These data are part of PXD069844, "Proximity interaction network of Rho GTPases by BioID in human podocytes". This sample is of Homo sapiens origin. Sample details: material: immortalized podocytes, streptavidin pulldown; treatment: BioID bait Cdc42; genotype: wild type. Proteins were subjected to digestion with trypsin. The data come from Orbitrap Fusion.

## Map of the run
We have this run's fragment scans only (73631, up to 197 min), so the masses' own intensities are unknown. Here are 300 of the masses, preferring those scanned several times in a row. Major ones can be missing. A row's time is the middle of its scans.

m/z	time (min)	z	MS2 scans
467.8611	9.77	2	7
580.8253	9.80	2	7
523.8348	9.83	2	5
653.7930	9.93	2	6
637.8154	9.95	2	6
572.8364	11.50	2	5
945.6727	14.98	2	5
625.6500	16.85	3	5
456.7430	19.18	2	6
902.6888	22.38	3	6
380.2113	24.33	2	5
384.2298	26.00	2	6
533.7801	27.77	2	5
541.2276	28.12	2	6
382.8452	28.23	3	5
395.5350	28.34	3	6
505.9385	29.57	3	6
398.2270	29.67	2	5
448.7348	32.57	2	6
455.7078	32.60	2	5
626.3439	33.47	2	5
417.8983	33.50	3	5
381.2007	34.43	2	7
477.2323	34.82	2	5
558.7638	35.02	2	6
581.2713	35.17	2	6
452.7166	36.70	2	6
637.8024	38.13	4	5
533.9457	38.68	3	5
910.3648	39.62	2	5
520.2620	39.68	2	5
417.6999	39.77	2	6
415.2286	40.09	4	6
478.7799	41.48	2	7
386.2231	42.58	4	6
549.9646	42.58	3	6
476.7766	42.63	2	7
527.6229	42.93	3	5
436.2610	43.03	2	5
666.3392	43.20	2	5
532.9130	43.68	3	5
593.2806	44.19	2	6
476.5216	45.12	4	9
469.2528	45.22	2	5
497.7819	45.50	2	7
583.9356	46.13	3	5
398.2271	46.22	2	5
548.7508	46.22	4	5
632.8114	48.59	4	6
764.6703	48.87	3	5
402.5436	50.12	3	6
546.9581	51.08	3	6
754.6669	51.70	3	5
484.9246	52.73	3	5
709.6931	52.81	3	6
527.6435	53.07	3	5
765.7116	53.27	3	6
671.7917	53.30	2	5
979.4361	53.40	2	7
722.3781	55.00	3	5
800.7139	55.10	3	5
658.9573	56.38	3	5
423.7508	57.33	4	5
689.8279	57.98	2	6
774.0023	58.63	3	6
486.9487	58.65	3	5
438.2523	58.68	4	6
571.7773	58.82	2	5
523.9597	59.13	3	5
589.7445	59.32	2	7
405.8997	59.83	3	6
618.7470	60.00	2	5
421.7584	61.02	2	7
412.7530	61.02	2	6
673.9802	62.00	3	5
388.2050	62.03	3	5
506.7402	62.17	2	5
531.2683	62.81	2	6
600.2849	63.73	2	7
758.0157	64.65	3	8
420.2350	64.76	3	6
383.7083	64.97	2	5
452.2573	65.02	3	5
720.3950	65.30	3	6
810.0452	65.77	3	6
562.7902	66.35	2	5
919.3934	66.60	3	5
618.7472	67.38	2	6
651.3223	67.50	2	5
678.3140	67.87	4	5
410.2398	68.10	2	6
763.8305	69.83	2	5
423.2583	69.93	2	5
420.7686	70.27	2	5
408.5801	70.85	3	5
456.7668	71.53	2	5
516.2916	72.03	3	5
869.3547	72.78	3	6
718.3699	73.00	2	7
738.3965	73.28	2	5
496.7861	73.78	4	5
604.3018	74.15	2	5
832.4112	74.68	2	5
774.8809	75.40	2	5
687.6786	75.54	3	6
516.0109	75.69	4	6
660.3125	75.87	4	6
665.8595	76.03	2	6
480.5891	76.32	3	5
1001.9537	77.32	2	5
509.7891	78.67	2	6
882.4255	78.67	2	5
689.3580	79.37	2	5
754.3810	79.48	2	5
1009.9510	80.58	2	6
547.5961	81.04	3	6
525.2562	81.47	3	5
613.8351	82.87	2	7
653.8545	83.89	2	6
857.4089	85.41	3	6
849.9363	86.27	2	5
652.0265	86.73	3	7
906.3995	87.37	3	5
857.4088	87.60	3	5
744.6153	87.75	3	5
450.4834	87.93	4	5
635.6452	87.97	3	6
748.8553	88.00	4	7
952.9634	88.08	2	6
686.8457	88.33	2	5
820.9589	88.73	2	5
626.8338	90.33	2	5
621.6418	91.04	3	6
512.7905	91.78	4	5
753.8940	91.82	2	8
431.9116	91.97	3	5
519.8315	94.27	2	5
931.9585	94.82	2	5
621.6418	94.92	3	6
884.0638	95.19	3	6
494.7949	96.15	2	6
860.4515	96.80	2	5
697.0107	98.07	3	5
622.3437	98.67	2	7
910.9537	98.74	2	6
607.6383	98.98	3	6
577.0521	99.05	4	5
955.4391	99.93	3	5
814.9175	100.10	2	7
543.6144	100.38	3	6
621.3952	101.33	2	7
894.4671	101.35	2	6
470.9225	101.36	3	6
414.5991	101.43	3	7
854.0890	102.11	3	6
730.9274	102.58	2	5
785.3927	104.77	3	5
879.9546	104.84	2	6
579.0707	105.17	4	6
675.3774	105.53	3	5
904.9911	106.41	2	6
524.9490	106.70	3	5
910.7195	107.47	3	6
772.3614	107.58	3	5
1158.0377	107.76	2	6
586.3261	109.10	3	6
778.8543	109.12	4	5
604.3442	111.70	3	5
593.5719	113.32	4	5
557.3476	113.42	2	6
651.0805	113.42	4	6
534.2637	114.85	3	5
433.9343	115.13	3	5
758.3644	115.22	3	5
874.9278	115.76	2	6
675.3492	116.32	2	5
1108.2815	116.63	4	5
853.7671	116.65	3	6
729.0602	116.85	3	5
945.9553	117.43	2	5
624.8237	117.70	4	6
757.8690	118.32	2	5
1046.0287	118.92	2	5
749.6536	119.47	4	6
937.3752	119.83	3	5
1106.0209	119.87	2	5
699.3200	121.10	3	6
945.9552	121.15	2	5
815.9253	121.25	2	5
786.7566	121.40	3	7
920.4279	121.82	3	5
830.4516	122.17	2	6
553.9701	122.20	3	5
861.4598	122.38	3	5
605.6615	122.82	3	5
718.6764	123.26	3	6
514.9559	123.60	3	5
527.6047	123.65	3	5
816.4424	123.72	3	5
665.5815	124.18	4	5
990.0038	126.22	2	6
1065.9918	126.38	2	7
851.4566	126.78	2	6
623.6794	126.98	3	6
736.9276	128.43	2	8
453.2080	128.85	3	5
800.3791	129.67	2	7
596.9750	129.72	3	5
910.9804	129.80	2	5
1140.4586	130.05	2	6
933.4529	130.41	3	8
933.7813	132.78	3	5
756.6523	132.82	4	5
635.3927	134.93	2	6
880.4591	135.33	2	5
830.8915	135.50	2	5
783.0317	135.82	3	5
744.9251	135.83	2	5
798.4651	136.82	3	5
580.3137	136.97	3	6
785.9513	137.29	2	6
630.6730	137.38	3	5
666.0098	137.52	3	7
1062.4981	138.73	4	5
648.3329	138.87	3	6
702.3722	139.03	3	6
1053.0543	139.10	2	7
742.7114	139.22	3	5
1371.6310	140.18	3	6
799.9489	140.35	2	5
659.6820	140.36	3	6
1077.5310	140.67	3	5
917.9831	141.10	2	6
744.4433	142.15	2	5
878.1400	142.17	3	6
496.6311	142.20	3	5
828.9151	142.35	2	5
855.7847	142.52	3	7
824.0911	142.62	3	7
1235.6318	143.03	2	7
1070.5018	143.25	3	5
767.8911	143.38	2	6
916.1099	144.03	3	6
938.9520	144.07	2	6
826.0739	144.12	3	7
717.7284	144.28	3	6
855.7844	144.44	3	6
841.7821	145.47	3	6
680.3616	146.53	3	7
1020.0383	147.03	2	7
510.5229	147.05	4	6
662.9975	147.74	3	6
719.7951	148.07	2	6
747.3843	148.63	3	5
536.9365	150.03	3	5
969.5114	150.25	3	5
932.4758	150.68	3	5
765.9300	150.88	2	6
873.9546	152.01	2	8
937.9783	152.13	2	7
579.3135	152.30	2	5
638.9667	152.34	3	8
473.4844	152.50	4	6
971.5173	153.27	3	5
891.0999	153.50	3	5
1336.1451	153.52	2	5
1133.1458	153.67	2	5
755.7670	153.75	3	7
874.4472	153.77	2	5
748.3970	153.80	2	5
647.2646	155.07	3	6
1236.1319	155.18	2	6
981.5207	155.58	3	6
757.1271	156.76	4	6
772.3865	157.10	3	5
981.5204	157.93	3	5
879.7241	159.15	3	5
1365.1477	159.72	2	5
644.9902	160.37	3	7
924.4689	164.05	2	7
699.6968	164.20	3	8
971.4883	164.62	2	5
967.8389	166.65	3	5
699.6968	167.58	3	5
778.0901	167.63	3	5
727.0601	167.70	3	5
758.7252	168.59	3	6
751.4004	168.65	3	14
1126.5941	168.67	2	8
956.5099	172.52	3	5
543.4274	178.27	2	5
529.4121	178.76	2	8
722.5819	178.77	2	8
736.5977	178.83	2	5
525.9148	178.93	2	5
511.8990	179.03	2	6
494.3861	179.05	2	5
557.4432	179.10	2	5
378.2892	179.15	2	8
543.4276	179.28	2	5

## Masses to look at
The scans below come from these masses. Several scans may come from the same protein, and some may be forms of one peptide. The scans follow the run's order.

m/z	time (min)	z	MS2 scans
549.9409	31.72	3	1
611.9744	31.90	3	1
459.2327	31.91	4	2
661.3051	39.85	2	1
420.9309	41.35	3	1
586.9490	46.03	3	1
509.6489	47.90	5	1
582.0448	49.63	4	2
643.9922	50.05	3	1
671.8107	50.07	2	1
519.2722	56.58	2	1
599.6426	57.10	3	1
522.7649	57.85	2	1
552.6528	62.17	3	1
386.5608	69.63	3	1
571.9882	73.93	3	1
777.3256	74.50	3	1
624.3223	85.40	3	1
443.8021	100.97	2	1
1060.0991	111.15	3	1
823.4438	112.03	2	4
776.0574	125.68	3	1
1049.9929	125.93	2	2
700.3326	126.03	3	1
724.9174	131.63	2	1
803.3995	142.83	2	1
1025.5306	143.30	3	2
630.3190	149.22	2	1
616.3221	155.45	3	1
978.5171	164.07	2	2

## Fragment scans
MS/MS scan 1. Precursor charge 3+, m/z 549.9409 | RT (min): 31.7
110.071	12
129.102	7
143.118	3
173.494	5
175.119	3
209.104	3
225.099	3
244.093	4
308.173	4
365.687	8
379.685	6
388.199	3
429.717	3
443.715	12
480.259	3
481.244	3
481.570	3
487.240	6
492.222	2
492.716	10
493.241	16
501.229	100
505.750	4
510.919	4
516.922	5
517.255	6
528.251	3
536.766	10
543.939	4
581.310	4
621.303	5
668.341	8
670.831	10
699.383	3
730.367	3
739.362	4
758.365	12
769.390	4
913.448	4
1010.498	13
Interpreted peaks: 175.119 -> y1 +R; 480.259 -> y4 +ASF; 581.310 -> y5 +T; 668.341 -> y6 +S; 769.390 -> y7 +T; 913.448 -> y9 +GS; 1010.498 -> y10 +P; 505.750 -> y10²⁺; 670.831 -> y13²⁺ +SDK; 739.362 -> y14²⁺ +H; 493.241 -> y14³⁺; 516.922 -> y15³⁺ +A; 308.173 -> b3 +VAH; 492.222 -> b5-H2O; 621.303 -> b6-NH3; 388.199 -> b8-NH3²⁺; 143.118 -> a2; 543.939 -> prec-H2O³⁺; 110.071 -> imm. H; 517.255 -> y15³⁺ 13C
Best hit: VAHSDKPGSTSTASFR
Confidence in the match: high
From: Vesicle-associated membrane protein-associated protein A (VAPA, Q9P0L0)

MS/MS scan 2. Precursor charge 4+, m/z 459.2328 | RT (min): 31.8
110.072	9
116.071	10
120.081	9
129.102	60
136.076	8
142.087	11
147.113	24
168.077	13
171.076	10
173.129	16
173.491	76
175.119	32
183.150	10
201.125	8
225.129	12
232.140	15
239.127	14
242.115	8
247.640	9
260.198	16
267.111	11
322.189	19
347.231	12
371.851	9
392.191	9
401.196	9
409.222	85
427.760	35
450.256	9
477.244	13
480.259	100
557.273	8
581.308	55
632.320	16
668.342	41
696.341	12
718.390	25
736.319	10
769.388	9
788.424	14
Interpreted peaks: 175.119 -> y1 +R; 322.189 -> y2 +F; 409.222 -> y3 +S; 480.259 -> y4 +A; 581.308 -> y5 +T; 668.342 -> y6 +S; 769.388 -> y7 +T; 392.191 -> y3-NH3; 242.115 -> int(PGS); 110.072 -> imm. H; 120.081 -> imm. F
Best hit: KVAHSDK[Carboxymethyl]PGSTSTASFR
Confidence in the match: very low
Other possibilities: K[Carboxymethyl]VAHSDKPGSTSTASFR (very low)
From: Vesicle-associated membrane protein-associated protein A (VAPA, Q9P0L0), if the peptide is right

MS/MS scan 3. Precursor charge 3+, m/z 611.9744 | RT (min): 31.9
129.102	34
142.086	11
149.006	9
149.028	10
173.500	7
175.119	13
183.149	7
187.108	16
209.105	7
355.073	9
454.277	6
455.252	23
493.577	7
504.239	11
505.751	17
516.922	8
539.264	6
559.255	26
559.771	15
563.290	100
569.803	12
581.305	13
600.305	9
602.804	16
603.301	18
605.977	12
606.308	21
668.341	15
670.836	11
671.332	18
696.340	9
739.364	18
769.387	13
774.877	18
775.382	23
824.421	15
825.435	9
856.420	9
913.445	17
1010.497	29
Against scan 1, the neutral mass is about 186.10 Da heavier. Shared peaks include that scan's y6, y7, y9, y10, y10²⁺, y13²⁺, y14²⁺ and y15³⁺.
Interpreted peaks: 175.119 -> y1 +R; 668.341 -> y6; 769.387 -> y7 +T; 856.420 -> y8 +S; 913.445 -> y9 +G; 1010.497 -> y10 +P; 505.751 -> y10²⁺; 569.803 -> y11²⁺ +K; 670.836 -> y13²⁺ +SD; 739.364 -> y14²⁺ +H; 774.877 -> y15²⁺ +A; 516.922 -> y15³⁺; 581.305 -> b5; 696.340 -> b6 +D; 824.421 -> b7 +K; 563.290 -> b5-H2O; 605.977 -> prec-H2O³⁺; 606.308 -> prec-NH3³⁺; 209.105 -> int(AH); 671.332 -> y13²⁺ 13C; 775.382 -> y15²⁺ 13C
Best hit: K[Carboxymethyl]VAHSDKPGSTSTASFR
Confidence in the match: medium
From: Vesicle-associated membrane protein-associated protein A (VAPA, Q9P0L0), if the peptide is right

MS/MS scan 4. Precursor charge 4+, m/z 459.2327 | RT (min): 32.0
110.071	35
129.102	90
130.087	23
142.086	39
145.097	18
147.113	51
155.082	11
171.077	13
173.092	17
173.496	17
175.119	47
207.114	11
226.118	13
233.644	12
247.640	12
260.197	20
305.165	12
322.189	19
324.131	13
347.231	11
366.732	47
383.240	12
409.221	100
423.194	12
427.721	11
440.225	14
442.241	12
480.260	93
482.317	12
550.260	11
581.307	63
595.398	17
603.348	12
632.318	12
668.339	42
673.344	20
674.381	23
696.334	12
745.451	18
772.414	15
Interpreted peaks: 175.119 -> y1 +R; 322.189 -> y2 +F; 409.221 -> y3 +S; 480.260 -> y4 +A; 668.339 -> y6 +ST; 247.640 -> b4²⁺; 581.307 -> b5 +S; 696.334 -> b6 +D; 305.165 -> y2-NH3; 145.097 -> int(TA-CO); 155.082 -> int(PG); 173.092 -> int(TA); 110.071 -> imm. H
Best hit: K[Carboxymethyl]VAHSDKPGSTSTASFR
Confidence in the match: very low
Other possibilities: KVAHSDK[Carboxymethyl]PGSTSTASFR (very low)
From: Vesicle-associated membrane protein-associated protein A (VAPA, Q9P0L0), if the peptide is right

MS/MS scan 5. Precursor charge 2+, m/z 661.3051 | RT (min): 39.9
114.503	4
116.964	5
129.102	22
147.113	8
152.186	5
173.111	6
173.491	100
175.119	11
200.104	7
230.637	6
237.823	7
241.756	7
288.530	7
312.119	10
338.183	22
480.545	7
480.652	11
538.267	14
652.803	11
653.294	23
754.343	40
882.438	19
Interpreted peaks: 175.119 -> y1 +R; 338.183 -> y2 +Y; 538.267 -> y4 +AE; 653.294 -> y5 +D; 754.343 -> y6 +T; 882.438 -> y7 +K; 312.119 -> b3 +[Gln->pyro-Glu]-QEA; 652.803 -> prec-NH3²⁺; 200.104 -> int(AQ)
Best hit: [Gln->pyro-Glu]-QEAQKTDAEYR
Confidence in the match: high
From: Cytoplasmic FMR1-interacting protein 1 (CYFIP1, Q7L576)

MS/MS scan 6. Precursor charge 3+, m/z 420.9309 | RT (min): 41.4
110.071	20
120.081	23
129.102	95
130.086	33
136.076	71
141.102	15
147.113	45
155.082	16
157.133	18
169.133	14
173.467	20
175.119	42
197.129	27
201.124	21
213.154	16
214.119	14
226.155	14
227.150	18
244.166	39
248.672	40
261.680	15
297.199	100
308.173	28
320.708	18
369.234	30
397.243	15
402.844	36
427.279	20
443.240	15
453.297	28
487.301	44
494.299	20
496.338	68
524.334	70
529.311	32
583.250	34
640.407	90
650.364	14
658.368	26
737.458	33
Interpreted peaks: 147.113 -> y1 +K; 244.166 -> y2 +P; 640.407 -> y6; 320.708 -> y6²⁺; 737.458 -> y7 +P; 369.234 -> y7²⁺; 453.297 -> b4; 227.150 -> b4²⁺; 524.334 -> b5 +A; 129.102 -> y1-H2O; 130.086 -> y1-NH3; 226.155 -> y2-H2O; 496.338 -> a5; 494.299 -> int(PPVLS)
Best hit: RKAPAPPVLSPK
Confidence in the match: fairly high
From: EH domain-binding protein 1 (EHBP1, Q8NDI1)

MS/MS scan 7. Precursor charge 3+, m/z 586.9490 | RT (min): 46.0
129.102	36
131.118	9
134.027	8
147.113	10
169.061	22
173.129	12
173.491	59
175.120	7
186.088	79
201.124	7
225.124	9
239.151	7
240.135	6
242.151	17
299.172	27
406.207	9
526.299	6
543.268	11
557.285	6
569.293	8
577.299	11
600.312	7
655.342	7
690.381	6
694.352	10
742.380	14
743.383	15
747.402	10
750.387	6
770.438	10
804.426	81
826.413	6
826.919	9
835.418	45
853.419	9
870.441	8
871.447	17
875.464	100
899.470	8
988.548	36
Interpreted peaks: 147.113 -> y1 +K; 526.299 -> y4 +LHE; 655.342 -> y5 +E; 742.380 -> y6 +S; 870.441 -> y7 +Q; 129.102 -> y1-H2O; 853.419 -> y7-NH3
Best hit: KVLDANSC[Carboxymethyl]QSELHEK
Confidence in the match: fairly high
From: Serine/threonine-protein kinase MARK2 (MARK2, Q7KZI7)
Probable co-eluting peptide: GQIAGGINTGSAK, 2+, precursor 587.31. Ions: 186.088 -> b2; 299.172 -> b3; 577.299 -> y6; 690.381 -> y7; 747.402 -> y8; 804.426 -> y9; 875.464 -> y10; 988.548 -> y11

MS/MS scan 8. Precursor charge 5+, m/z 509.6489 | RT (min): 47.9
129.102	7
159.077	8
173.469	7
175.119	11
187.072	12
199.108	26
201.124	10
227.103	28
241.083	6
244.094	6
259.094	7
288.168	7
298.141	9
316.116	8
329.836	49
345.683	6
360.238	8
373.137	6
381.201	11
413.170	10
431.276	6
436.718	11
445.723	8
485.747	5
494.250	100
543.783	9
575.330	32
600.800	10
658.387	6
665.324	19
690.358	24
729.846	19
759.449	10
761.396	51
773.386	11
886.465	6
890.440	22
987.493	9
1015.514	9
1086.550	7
Interpreted peaks: 175.119 -> y1 +R; 761.396 -> y8; 381.201 -> y8²⁺; 890.440 -> y9 +E; 445.723 -> y9²⁺; 436.718 -> y9-H2O²⁺
Best hit: AASAAAASAAAASAASGSPGPGEGSAGGEKR via the M+1 peak
Confidence in the match: low
From: Transcription intermediary factor 1-beta (TRIM28, Q13263), if the peptide is right

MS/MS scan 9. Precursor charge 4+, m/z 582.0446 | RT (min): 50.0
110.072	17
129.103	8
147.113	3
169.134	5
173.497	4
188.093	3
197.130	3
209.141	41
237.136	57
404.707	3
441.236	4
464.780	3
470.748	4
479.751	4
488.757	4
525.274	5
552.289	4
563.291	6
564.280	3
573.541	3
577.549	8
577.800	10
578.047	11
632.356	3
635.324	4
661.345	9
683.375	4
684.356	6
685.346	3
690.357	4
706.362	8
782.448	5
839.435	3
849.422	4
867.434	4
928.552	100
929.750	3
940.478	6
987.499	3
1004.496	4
Interpreted peaks: no ion series assigned
Best hit: none found

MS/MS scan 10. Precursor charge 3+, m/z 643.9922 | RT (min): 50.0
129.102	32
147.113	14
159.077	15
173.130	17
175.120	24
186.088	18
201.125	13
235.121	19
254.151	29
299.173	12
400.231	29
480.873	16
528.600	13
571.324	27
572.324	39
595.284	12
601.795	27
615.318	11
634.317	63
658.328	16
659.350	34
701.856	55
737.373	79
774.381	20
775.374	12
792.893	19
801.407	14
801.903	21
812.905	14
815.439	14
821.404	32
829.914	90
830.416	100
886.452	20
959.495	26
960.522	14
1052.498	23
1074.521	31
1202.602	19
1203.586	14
Interpreted peaks: 175.120 -> y1 +R; 400.231 -> y3 +PQ; 572.324 -> y5 +TA; 659.350 -> y6 +S; 774.381 -> y7 +D; 959.495 -> y9 +GK; 1074.521 -> y10 +N[Deamidated]; 1202.602 -> y11 +Q; 601.795 -> y11²⁺; 658.328 -> y12²⁺ +I; 701.856 -> y13²⁺ +S; 737.373 -> y14²⁺ +A; 801.407 -> y15²⁺ +Q; 829.914 -> y16²⁺ +G; 886.452 -> y17²⁺ +L; 159.077 -> b2 +AS; 615.318 -> b7; 792.893 -> y15-NH3²⁺; 821.404 -> y16-NH3²⁺; 254.151 -> b3-H2O; 173.130 -> int(SL-CO); 186.088 -> int(GQ); 201.125 -> int(SL); 299.173 -> int(LGQ); 801.903 -> y15²⁺ 13C; 830.416 -> y16²⁺ 13C
Best hit: ASLGQASIQN[Deamidated]GKDSTAPQR
Confidence in the match: high
From: a variant or close relative of Serine/threonine-protein kinase MARK2 (MARK2, Q7KZI7)

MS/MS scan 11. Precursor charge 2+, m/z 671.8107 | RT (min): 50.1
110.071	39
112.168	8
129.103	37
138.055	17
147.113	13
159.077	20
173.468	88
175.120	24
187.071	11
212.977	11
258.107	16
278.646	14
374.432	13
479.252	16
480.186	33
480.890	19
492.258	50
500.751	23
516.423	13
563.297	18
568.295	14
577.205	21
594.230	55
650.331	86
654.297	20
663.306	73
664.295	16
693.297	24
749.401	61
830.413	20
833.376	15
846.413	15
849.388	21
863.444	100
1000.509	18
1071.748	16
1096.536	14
Interpreted peaks: 175.120 -> y1 +R; 492.258 -> y4 +PYG; 563.297 -> y5 +A; 650.331 -> y6 +S; 749.401 -> y7 +V; 863.444 -> y8 +N; 1000.509 -> y9 +H; 500.751 -> y9²⁺; 480.186 -> b4; 594.230 -> b5 +N; 693.297 -> b6 +V; 846.413 -> y8-NH3; 1096.536 -> y10-H2O; 577.205 -> b5-NH3; 663.306 -> prec-NH3²⁺; 159.077 -> int(SA); 110.071 -> imm. H
Best hit: [Formyl]-EANHNVSAPYGR
Confidence in the match: medium
From: Cytoplasmic FMR1-interacting protein 1 (CYFIP1, Q7L576) (or a close relative), if the peptide is right

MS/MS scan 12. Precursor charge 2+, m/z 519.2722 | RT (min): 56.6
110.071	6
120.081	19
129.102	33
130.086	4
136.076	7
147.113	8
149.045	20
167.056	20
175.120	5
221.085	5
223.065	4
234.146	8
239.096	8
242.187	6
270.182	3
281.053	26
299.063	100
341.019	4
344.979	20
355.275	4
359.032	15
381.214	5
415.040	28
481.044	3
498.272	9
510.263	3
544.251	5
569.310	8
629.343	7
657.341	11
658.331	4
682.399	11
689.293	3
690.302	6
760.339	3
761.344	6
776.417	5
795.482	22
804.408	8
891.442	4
Interpreted peaks: 147.113 -> y1 +K; 234.146 -> y2 +S; 381.214 -> y3 +F; 544.251 -> b6; 657.341 -> b7 +I; 804.408 -> b8 +F; 891.442 -> b9 +S; 129.102 -> y1-H2O; 130.086 -> y1-NH3; 629.343 -> a7; 510.263 -> prec-H2O²⁺; 120.081 -> imm. F
Best hit: [Formyl]-RGASGSIFSK
Confidence in the match: very low
Other possibilities: RGASGS[Formyl]IFSK (very low); RGAS[Formyl]GSIFSK (very low)
From: Serine/threonine-protein kinase MARK2 (MARK2, Q7KZI7), if the peptide is right

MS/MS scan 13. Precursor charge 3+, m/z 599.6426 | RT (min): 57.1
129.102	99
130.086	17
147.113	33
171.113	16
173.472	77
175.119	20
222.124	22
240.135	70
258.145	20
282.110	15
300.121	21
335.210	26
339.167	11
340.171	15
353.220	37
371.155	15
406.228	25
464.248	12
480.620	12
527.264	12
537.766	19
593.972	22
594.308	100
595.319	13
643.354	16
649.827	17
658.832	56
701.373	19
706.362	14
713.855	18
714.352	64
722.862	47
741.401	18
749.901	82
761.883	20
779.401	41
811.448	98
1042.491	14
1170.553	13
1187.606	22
Interpreted peaks: 147.113 -> y1 +K; 537.766 -> y8²⁺; 1187.606 -> y9 +L; 594.308 -> y9²⁺; 658.832 -> y10²⁺ +E; 722.862 -> y11²⁺ +Q; 779.401 -> y12²⁺ +L; 240.135 -> b2 +[Gln->pyro-Glu]-QK; 353.220 -> b3 +L; 761.883 -> b12²⁺; 129.102 -> y1-H2O; 130.086 -> y1-NH3; 258.145 -> y2-NH3; 649.827 -> y10-H2O²⁺; 713.855 -> y11-H2O²⁺; 714.352 -> y11-NH3²⁺; 222.124 -> b2-H2O; 335.210 -> b3-H2O; 464.248 -> b4-NH3; 593.972 -> prec-NH3³⁺
Best hit: [Gln->pyro-Glu]-QKLQELEQQREEQK
Confidence in the match: high
From: A-kinase anchor protein 17A (AKAP17A, Q02040)

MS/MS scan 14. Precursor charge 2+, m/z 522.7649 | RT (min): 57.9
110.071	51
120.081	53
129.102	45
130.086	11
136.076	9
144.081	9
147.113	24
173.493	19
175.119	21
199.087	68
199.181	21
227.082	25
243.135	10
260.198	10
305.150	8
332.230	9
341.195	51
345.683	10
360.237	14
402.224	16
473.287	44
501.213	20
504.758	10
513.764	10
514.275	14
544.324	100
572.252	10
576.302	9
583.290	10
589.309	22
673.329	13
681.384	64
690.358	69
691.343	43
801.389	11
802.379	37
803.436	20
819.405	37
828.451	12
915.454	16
Interpreted peaks: 175.119 -> y1 +R; 473.287 -> y4 +GQL; 544.324 -> y5 +A; 681.384 -> y6 +H; 341.195 -> y6²⁺; 828.451 -> y7 +F; 501.213 -> b4; 572.252 -> b5 +A; 513.764 -> prec-H2O²⁺; 110.071 -> imm. H; 120.081 -> imm. F
Best hit: [Formyl]-STFHAGQLR
Confidence in the match: low
Other possibilities: S[Formyl]TFHAGQLR (very low); ST[Formyl]FHAGQLR (very low)
From: Serine/threonine-protein kinase MARK2 (MARK2, Q7KZI7)

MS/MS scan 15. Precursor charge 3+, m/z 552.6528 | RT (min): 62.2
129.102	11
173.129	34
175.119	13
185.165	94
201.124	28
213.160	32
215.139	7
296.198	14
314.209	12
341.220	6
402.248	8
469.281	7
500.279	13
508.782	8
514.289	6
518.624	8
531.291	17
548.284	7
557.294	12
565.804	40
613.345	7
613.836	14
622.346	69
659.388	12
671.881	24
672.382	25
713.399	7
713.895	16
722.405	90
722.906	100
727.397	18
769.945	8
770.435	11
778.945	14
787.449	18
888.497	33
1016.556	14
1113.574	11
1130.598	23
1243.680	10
Interpreted peaks: 175.119 -> y1 +R; 402.248 -> y3 +NL; 531.291 -> y4 +E; 659.388 -> y5 +K; 787.449 -> y6 +Q; 888.497 -> y7 +T; 1016.556 -> y8 +Q; 508.782 -> y8²⁺; 1130.598 -> y9 +N; 565.804 -> y9²⁺; 1243.680 -> y10 +I; 622.346 -> y10²⁺; 671.881 -> y11²⁺ +V; 722.405 -> y12²⁺ +T; 778.945 -> y13²⁺ +L; 213.160 -> b2 +VL; 314.209 -> b3 +T; 1113.574 -> y9-NH3; 557.294 -> y9-NH3²⁺; 613.345 -> y10-H2O²⁺; 613.836 -> y10-NH3²⁺; 713.399 -> y12-H2O²⁺; 713.895 -> y12-NH3²⁺; 769.945 -> y13-H2O²⁺; 770.435 -> y13-NH3²⁺; 296.198 -> b3-H2O; 185.165 -> a2; 173.129 -> int(TV-CO); 201.124 -> int(TV); 215.139 -> int(LT); 672.382 -> y11²⁺ 13C; 722.906 -> y12²⁺ 13C
Best hit: VLTVINQTQKENLR
Confidence in the match: high
From: Large ribosomal subunit protein uL29 (RPL35, P42766)

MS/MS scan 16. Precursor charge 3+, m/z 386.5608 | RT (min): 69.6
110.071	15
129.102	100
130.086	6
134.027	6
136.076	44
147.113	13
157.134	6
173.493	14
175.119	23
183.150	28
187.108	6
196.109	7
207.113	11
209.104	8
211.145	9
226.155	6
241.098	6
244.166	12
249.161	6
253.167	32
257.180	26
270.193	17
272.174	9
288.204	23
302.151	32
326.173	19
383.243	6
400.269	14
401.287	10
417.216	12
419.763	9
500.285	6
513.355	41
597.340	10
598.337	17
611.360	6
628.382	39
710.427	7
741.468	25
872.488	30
Interpreted peaks: 147.113 -> y1 +K; 244.166 -> y2 +P; 400.269 -> y3 +R; 513.355 -> y4 +L; 257.180 -> y4²⁺; 628.382 -> y5 +D; 741.468 -> y6 +L; 419.763 -> y7²⁺ +P; 417.216 -> b3 +[Formyl]-YKP; 129.102 -> y1-H2O; 130.086 -> y1-NH3; 226.155 -> y2-H2O; 383.243 -> y3-NH3; 611.360 -> y5-NH3; 302.151 -> b2-H2O; 326.173 -> int(PLD); 136.076 -> imm. Y
Best hit: [Formyl]-YKPLDLRPK
Confidence in the match: fairly high
From: Large ribosomal subunit protein uL29 (RPL35, P42766)

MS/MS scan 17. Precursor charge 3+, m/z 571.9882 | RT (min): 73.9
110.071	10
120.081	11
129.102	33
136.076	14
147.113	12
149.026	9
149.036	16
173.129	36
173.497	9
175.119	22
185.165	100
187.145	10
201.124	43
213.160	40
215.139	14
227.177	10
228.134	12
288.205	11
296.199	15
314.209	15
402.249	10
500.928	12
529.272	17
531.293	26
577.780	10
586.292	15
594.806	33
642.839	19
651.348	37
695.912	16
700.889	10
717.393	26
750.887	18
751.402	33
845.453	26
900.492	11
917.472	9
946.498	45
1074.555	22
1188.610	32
Against scan 15, this peptide measures about 58.01 Da heavier. The peaks in common include that scan's b2, b3, y1, y3 and y4. Shifted by that mass: scan 15's y5 to 717.393, y6 to 845.453, y7 to 946.498, y8 to 1074.555, y9 to 1188.610.
Interpreted peaks: 175.119 -> y1 +R; 288.205 -> y2 +L; 402.249 -> y3 +N; 531.293 -> y4 +E; 717.393 -> y5 +K[Carboxymethyl]; 845.453 -> y6 +Q; 946.498 -> y7 +T; 1074.555 -> y8 +Q; 1188.610 -> y9 +N; 594.806 -> y9²⁺; 651.348 -> y10²⁺ +I; 700.889 -> y11²⁺ +V; 751.402 -> y12²⁺ +T; 213.160 -> b2 +VL; 314.209 -> b3 +T; 529.272 -> y8-NH3²⁺; 586.292 -> y9-NH3²⁺; 642.839 -> y10-NH3²⁺; 296.199 -> b3-H2O; 185.165 -> a2; 173.129 -> int(TV-CO); 187.145 -> int(LT-CO); 201.124 -> int(TV); 215.139 -> int(LT); 228.134 -> int(IN)
Best hit: VLTVINQTQK[Carboxymethyl]ENLR
Confidence in the match: medium
From: Large ribosomal subunit protein uL29 (RPL35, P42766), if the peptide is right

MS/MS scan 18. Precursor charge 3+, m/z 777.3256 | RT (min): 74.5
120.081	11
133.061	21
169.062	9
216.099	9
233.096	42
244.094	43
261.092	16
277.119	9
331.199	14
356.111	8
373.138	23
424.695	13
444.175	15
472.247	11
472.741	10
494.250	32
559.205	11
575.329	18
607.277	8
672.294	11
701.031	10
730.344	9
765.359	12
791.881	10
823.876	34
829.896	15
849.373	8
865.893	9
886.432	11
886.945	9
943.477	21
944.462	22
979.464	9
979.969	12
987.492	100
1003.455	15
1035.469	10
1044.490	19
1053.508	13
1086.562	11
Interpreted peaks: 331.199 -> y3 +PSK; 607.277 -> y5 +M[Oxidation]E; 823.876 -> y14²⁺; 261.092 -> b2 +C[Carboxymethyl]V; 233.096 -> a2; 120.081 -> imm. F
Best hit: C[Carboxymethyl]VFEM[Oxidation]PNENDKLNDM[Oxidation]EPSK
Confidence in the match: low
From: Vesicle-associated membrane protein-associated protein A (VAPA, Q9P0L0), if the peptide is right

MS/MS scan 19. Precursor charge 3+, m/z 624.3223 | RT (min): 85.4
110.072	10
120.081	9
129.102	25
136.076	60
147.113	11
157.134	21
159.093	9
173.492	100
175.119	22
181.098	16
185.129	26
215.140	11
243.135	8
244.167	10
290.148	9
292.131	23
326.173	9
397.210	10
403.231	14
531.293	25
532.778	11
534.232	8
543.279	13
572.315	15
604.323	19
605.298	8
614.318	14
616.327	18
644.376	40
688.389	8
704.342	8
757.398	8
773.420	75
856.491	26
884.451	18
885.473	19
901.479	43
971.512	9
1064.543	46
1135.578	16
Interpreted peaks: no ion series assigned
Best hit: no confident match
Seems to contain ions of: LAYQELQIDR, 2+, precursor 624.83. Ions: 175.119 -> y1; 185.129 -> b2; 290.148 -> y2; 403.231 -> y3; 644.376 -> y5; 773.420 -> y6; 901.479 -> y7; 1064.543 -> y8; 1135.578 -> y9

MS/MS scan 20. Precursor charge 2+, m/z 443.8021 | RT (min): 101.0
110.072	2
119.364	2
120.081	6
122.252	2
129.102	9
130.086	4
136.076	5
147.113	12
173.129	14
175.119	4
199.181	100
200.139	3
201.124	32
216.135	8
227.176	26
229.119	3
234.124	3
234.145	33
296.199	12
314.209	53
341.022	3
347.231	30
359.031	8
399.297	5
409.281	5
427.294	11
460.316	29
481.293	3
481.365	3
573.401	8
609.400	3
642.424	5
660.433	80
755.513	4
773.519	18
Interpreted peaks: 147.113 -> y1 +K; 234.145 -> y2 +S; 347.231 -> y3 +L; 460.316 -> y4 +L; 573.401 -> y5 +I; 660.433 -> y6 +S; 773.519 -> y7 +L; 227.176 -> b2 +LL; 314.209 -> b3 +S; 427.294 -> b4 +I; 129.102 -> y1-H2O; 130.086 -> y1-NH3; 216.135 -> y2-H2O; 642.424 -> y6-H2O; 755.513 -> y7-H2O; 296.199 -> b3-H2O; 409.281 -> b4-H2O; 199.181 -> a2; 399.297 -> a4; 173.129 -> int(LS-CO); 201.124 -> int(LS)
Best hit: LLSILLSK
Confidence in the match: high
From: A-kinase anchor protein 17A (AKAP17A, Q02040) (or a close relative)

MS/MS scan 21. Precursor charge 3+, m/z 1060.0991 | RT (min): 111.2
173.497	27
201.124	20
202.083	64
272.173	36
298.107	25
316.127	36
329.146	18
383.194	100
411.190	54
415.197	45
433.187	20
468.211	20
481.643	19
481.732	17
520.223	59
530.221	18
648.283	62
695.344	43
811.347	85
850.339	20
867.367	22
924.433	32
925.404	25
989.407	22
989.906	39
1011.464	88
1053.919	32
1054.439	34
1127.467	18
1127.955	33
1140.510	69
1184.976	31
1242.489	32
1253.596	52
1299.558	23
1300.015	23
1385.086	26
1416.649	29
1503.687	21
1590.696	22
Interpreted peaks: 867.367 -> y14²⁺; 989.407 -> y16²⁺ +ED; 1053.919 -> y17²⁺ +E; 1127.467 -> y18²⁺ +F; 1184.976 -> y19²⁺ +D; 1242.489 -> y20²⁺ +D; 298.107 -> b3 +[Gln->pyro-Glu]-QAD; 411.190 -> b4 +I; 468.211 -> b5 +G; 695.344 -> b7 +NL; 925.404 -> b9 +DD; 383.194 -> a4; 1054.439 -> prec-NH3³⁺; 989.906 -> y16²⁺ 13C
Best hit: [Gln->pyro-Glu]-QADIGNLDDFEEDNEDDDENRVNQEEK
Confidence in the match: fairly high
From: EH domain-binding protein 1 (EHBP1, Q8NDI1)
Probable co-eluting peptide: NSNVDSSYLESLYQSC[Carboxymethyl]PR, 2+, precursor 1060.47. Ions: 202.083 -> b2; 272.173 -> y2; 316.127 -> b3; 415.197 -> b4; 433.187 -> y3; 520.223 -> y4; 530.221 -> b5; 648.283 -> y5; 811.347 -> y6; 924.433 -> y7; 1011.464 -> y8; 1140.510 -> y9; 1253.596 -> y10; 1416.649 -> y11; 1503.687 -> y12

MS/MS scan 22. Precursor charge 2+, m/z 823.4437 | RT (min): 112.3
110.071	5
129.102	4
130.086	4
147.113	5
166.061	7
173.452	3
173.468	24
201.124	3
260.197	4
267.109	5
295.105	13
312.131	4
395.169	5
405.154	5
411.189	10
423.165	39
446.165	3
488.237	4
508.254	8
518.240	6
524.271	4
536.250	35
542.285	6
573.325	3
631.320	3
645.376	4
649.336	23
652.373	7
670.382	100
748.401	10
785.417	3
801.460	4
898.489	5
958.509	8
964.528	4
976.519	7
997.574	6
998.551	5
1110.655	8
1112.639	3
Interpreted peaks: 147.113 -> y1 +K; 260.197 -> y2 +L; 573.325 -> y5 +PTD; 670.382 -> y6 +P; 785.417 -> y7 +D; 898.489 -> y8 +L; 997.574 -> y9 +V; 1110.655 -> y10 +L; 166.061 -> b1 +[Formyl]-H; 295.105 -> b2 +E; 423.165 -> b3 +Q; 536.250 -> b4 +I; 649.336 -> b5 +L; 748.401 -> b6 +V; 976.519 -> b8 +LD; 129.102 -> y1-H2O; 130.086 -> y1-NH3; 652.373 -> y6-H2O; 405.154 -> b3-H2O; 518.240 -> b4-H2O; 631.320 -> b5-H2O; 958.509 -> b8-H2O; 267.109 -> a2; 395.169 -> a3; 508.254 -> a4; 411.189 -> int(DPPT); 524.271 -> int(PPTDL); 110.071 -> imm. H
Best hit: [Formyl]-HEQILVLDPPTDLK
Confidence in the match: fairly high
From: Vesicle-associated membrane protein-associated protein A (VAPA, Q9P0L0)

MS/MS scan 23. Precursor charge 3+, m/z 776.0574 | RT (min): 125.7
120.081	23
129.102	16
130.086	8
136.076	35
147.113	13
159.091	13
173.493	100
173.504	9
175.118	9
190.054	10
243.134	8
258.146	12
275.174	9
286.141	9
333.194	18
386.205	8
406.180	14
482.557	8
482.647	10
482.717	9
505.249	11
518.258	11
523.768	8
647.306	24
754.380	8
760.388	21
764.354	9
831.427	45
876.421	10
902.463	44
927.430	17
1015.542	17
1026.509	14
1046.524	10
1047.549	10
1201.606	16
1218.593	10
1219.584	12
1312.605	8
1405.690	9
Interpreted peaks: 147.113 -> y1 +K; 275.174 -> y2 +Q; 518.258 -> y4 +NE; 647.306 -> y5 +E; 760.388 -> y6 +L; 831.427 -> y7 +A; 902.463 -> y8 +A; 1015.542 -> y9 +L; 1201.606 -> y11 +GE; 333.194 -> b3 +GFK; 764.354 -> b7; 927.430 -> b8 +Y; 1026.509 -> b9 +V; 129.102 -> y1-H2O; 130.086 -> y1-NH3; 258.146 -> y2-NH3; 386.205 -> y3-H2O; 243.134 -> int(EL); 286.141 -> int(VGE); 120.081 -> imm. F; 136.076 -> imm. Y
Best hit: GFKDTSQYVVGELAALENEQK
Confidence in the match: high
From: EH domain-binding protein 1 (EHBP1, Q8NDI1)

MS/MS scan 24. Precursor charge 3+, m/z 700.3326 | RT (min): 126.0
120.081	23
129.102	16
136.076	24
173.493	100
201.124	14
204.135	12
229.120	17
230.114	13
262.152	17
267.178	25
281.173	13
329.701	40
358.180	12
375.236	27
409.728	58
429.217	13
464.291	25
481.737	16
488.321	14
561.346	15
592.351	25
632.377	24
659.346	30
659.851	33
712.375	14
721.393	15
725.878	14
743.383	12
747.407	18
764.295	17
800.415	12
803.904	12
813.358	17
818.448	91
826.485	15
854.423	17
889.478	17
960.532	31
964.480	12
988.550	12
Interpreted peaks: 204.135 -> y2 +GK; 592.351 -> y5 +LFQ; 721.393 -> y6 +E; 818.448 -> y7 +P; 409.728 -> y7²⁺; 889.478 -> y8 +A; 960.532 -> y9 +A; 659.346 -> y12²⁺ +PPY; 229.120 -> b2 +LD; 129.102 -> y1-H2O; 764.295 -> b7-H2O; 201.124 -> a2; 358.180 -> int(PPY); 429.217 -> int(PPYA); 120.081 -> imm. F; 136.076 -> imm. Y; 659.851 -> y12²⁺ 13C
Best hit: LDTFC[Carboxymethyl]GSPPYAAPELFQGK
Confidence in the match: fairly high
From: Serine/threonine-protein kinase MARK2 (MARK2, Q7KZI7) (or a close relative)

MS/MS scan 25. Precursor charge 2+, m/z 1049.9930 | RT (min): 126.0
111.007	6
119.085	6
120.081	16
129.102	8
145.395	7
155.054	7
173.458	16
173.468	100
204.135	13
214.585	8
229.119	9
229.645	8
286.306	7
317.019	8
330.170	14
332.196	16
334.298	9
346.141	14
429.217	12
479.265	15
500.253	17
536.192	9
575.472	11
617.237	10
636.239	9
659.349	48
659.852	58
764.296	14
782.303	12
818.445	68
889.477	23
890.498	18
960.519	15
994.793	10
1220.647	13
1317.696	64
The same neutral mass as scan 24, in a different charge state and at about the same time. Recurring here: that scan's b2, y2, y7, y8, y9 and y12²⁺.
Interpreted peaks: 204.135 -> y2 +GK; 332.196 -> y3 +Q; 479.265 -> y4 +F; 818.445 -> y7 +PEL; 889.477 -> y8 +A; 960.519 -> y9 +A; 1220.647 -> y11 +PY; 1317.696 -> y12 +P; 659.349 -> y12²⁺; 229.119 -> b2 +LD; 330.170 -> b3 +T; 782.303 -> b7; 129.102 -> y1-H2O; 764.296 -> b7-H2O; 429.217 -> int(PPYA); 500.253 -> int(PPYAA); 120.081 -> imm. F; 659.852 -> y12²⁺ 13C
Best hit: LDTFC[Carboxymethyl]GSPPYAAPELFQGK
Confidence in the match: high
From: Serine/threonine-protein kinase MARK2 (MARK2, Q7KZI7) (or a close relative)

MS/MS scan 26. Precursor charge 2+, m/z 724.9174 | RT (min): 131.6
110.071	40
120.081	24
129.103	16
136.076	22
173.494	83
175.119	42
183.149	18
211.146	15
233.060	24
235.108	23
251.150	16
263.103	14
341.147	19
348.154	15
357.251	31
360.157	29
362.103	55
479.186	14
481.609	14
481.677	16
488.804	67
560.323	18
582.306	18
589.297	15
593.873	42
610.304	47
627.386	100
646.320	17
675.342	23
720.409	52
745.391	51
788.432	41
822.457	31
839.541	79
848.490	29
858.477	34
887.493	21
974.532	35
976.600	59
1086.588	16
Interpreted peaks: 175.119 -> y1 +R; 627.386 -> y5; 839.541 -> y7 +LV; 976.600 -> y8 +H; 488.804 -> y8²⁺; 593.873 -> y10²⁺ +PL; 263.103 -> b2 +[Formyl]-YA; 360.157 -> b3 +P; 610.304 -> b5 +LH; 822.457 -> b7 +LV; 235.108 -> a2; 582.306 -> a5; 183.149 -> int(PL-CO); 211.146 -> int(PL); 251.150 -> int(LH); 110.071 -> imm. H; 136.076 -> imm. Y
Best hit: [Formyl]-YAPLHLVPLIER
Confidence in the match: fairly high
From: Cytoplasmic FMR1-interacting protein 1 (CYFIP1, Q7L576) (or a close relative)

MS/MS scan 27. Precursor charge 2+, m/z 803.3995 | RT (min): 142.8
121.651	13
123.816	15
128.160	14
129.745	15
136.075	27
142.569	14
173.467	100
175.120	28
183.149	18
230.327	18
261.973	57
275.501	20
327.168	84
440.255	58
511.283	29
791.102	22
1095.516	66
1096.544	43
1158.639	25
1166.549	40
Interpreted peaks: 175.120 -> y1 +R; 1095.516 -> y9; 1166.549 -> y10 +A; 327.168 -> b3 +[Formyl]-ALN; 440.255 -> b4 +L; 511.283 -> b5 +A; 136.075 -> imm. Y
Best hit: [Formyl]-ALNLAYSSIYGSYR
Confidence in the match: low
From: Cytoplasmic FMR1-interacting protein 1 (CYFIP1, Q7L576), if the peptide is right

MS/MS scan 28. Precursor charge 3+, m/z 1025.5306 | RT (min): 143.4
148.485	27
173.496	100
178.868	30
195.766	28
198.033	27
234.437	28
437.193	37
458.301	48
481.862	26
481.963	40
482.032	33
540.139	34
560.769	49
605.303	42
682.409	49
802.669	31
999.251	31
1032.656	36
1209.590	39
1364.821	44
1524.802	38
Interpreted peaks: 458.301 -> y4; 1032.656 -> y9; 682.409 -> y12²⁺ +PAY; 1209.590 -> b12; 605.303 -> b12²⁺; 560.769 -> b11-H2O²⁺
Best hit: [Acetyl]-AAATIVHDTSEAVELC[Carboxymethyl]PAYGLYLKPITK
Confidence in the match: low
From: A-kinase anchor protein 17A (AKAP17A, Q02040), if the peptide is right

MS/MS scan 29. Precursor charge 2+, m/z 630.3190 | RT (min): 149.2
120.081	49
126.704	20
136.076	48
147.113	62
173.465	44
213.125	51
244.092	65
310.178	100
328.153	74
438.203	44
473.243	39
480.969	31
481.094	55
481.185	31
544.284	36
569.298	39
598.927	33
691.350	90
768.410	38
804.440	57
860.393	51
Interpreted peaks: 147.113 -> y1 +K; 310.178 -> y2 +Y; 473.243 -> y3 +Y; 544.284 -> y4 +A; 691.350 -> y5 +F; 804.440 -> y6 +I; 213.125 -> b2 +[Formyl]-LA; 328.153 -> b3 +D; 569.298 -> b5 +QI; 438.203 -> b4-H2O; 120.081 -> imm. F; 136.076 -> imm. Y
Best hit: [Formyl]-LADQIFAYYK
Confidence in the match: fairly high
From: Cytoplasmic FMR1-interacting protein 1 (CYFIP1, Q7L576) (or a close relative)

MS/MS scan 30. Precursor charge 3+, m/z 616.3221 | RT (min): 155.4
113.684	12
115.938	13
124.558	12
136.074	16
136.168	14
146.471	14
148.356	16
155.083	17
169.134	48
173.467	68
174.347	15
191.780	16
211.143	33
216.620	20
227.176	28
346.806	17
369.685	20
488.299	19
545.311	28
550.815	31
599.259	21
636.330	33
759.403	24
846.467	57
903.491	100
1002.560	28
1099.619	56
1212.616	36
Interpreted peaks: 636.330 -> y4; 846.467 -> y6 +PI; 903.491 -> y7 +G; 1002.560 -> y8 +V; 1099.619 -> y9 +P
Best hit: C[Carboxymethyl]TATSLIPVGPIQWFR
Confidence in the match: fairly high
From: Tyrosine-protein phosphatase non-receptor type substrate 1 (SIRPA, P78324)

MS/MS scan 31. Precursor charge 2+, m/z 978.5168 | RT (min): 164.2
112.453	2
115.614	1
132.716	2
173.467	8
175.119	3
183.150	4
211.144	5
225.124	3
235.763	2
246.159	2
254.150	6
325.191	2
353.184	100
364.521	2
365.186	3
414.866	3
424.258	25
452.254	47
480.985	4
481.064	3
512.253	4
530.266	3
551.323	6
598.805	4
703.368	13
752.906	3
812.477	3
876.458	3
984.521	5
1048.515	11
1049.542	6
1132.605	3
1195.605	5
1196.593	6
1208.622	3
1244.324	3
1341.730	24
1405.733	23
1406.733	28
Interpreted peaks: 175.119 -> y1 +R; 246.159 -> y2 +A; 876.458 -> y7; 1048.515 -> y9 +GD; 1195.605 -> y10 +F; 1405.733 -> y12 +PL; 703.368 -> y12²⁺; 752.906 -> y13²⁺ +V; 225.124 -> b2 +[Gln->pyro-Glu]-QL; 353.184 -> b3 +Q; 452.254 -> b4 +V; 551.323 -> b5 +V; 984.521 -> y9-CH4SO; 1341.730 -> y12-CH4SO; 325.191 -> a3; 424.258 -> a4; 183.150 -> int(PL-CO); 211.144 -> int(PL); 530.266 -> int(PLFGD); 1406.733 -> y12 13C
Best hit: [Gln->pyro-Glu]-QLQVVPLFGDM[Oxidation]QIELAR
Confidence in the match: high
From: Cytoplasmic FMR1-interacting protein 1 (CYFIP1, Q7L576) (or a close relative)

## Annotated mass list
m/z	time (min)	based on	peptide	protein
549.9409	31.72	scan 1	VAHSDKPGSTSTASFR	VAPA
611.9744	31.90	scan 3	K[Carboxymethyl]VAHSDKPGSTSTASFR (uncertain)	VAPA, if the peptide is right
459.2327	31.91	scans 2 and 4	KVAHSDK[Carboxymethyl]PGSTSTASFR (only a guess)	VAPA, if the peptide is right
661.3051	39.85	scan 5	[Gln->pyro-Glu]-QEAQKTDAEYR	CYFIP1
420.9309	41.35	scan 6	RKAPAPPVLSPK	EHBP1
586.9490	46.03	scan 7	KVLDANSC[Carboxymethyl]QSELHEK	MARK2
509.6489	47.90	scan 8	AASAAAASAAAASAASGSPGPGEGSAGGEKR via the M+1 peak (uncertain)	TRIM28, if the peptide is right
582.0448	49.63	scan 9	unassigned	-
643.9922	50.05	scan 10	ASLGQASIQN[Deamidated]GKDSTAPQR	a variant or close relative of MARK2
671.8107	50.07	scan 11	[Formyl]-EANHNVSAPYGR (uncertain)	CYFIP1 (or a close relative), if the peptide is right
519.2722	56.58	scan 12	[Formyl]-RGASGSIFSK (only a guess)	MARK2, if the peptide is right
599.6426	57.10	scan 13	[Gln->pyro-Glu]-QKLQELEQQREEQK	AKAP17A
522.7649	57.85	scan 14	[Formyl]-STFHAGQLR (site uncertain)	MARK2
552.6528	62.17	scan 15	VLTVINQTQKENLR	RPL35
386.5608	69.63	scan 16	[Formyl]-YKPLDLRPK	RPL35
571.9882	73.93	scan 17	VLTVINQTQK[Carboxymethyl]ENLR (uncertain)	RPL35, if the peptide is right
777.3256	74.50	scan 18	C[Carboxymethyl]VFEM[Oxidation]PNENDKLNDM[Oxidation]EPSK (uncertain)	VAPA, if the peptide is right
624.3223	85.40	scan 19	unassigned	-
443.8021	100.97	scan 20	LLSILLSK	AKAP17A (or a close relative)
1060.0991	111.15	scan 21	[Gln->pyro-Glu]-QADIGNLDDFEEDNEDDDENRVNQEEK	EHBP1
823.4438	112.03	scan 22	[Formyl]-HEQILVLDPPTDLK	VAPA
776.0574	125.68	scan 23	GFKDTSQYVVGELAALENEQK	EHBP1
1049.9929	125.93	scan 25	LDTFC[Carboxymethyl]GSPPYAAPELFQGK	MARK2 (or a close relative)
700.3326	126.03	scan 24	LDTFC[Carboxymethyl]GSPPYAAPELFQGK	MARK2 (or a close relative)
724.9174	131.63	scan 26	[Formyl]-YAPLHLVPLIER	CYFIP1 (or a close relative)
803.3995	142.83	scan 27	[Formyl]-ALNLAYSSIYGSYR (only a guess)	CYFIP1, if the peptide is right
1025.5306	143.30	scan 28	[Acetyl]-AAATIVHDTSEAVELC[Carboxymethyl]PAYGLYLKPITK (uncertain)	AKAP17A, if the peptide is right
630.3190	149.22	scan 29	[Formyl]-LADQIFAYYK	CYFIP1 (or a close relative)
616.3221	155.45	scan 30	C[Carboxymethyl]TATSLIPVGPIQWFR	SIRPA
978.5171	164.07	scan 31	[Gln->pyro-Glu]-QLQVVPLFGDM[Oxidation]QIELAR	CYFIP1 (or a close relative)

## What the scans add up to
- Scans 1 and 22: 2 peptides of Vesicle-associated membrane protein-associated protein A (VAPA, Q9P0L0). These scans cover residues 11-24 and 206-221 of its 249 residues. Scans 2, 3, 4 and 18 may belong here too.
- Scans 5, 26, 29 and 31: 4 peptides of Cytoplasmic FMR1-interacting protein 1 (CYFIP1, Q7L576). These scans cover residues 301-317, 378-388, 706-715 and 1054-1065 of its 1253 residues. 3 of the peptides could also come from a close relative. Scans 11 and 27 may belong here too.
- Scans 6, 21 and 23: 3 peptides of EH domain-binding protein 1 (EHBP1, Q8NDI1). These scans cover residues 180-206, 399-410 and 1066-1086 of its 1231 residues.
- Scans 7, 10, 14, 24 and 25: 4 peptides of Serine/threonine-protein kinase MARK2 (MARK2, Q7KZI7) or of its close relatives. Scan 12 may belong here too.
- Scans 13 and 20: 2 peptides of A-kinase anchor protein 17A (AKAP17A, Q02040). These scans cover residues 276-289 and 438-445 of its 695 residues. 1 of the peptides could also come from a close relative. Scan 28 may belong here too.
- Scans 15 and 16: 2 peptides of Large ribosomal subunit protein uL29 (RPL35, P42766). These scans cover residues 57-70 and 78-86 of its 123 residues. Scan 17 may belong here too.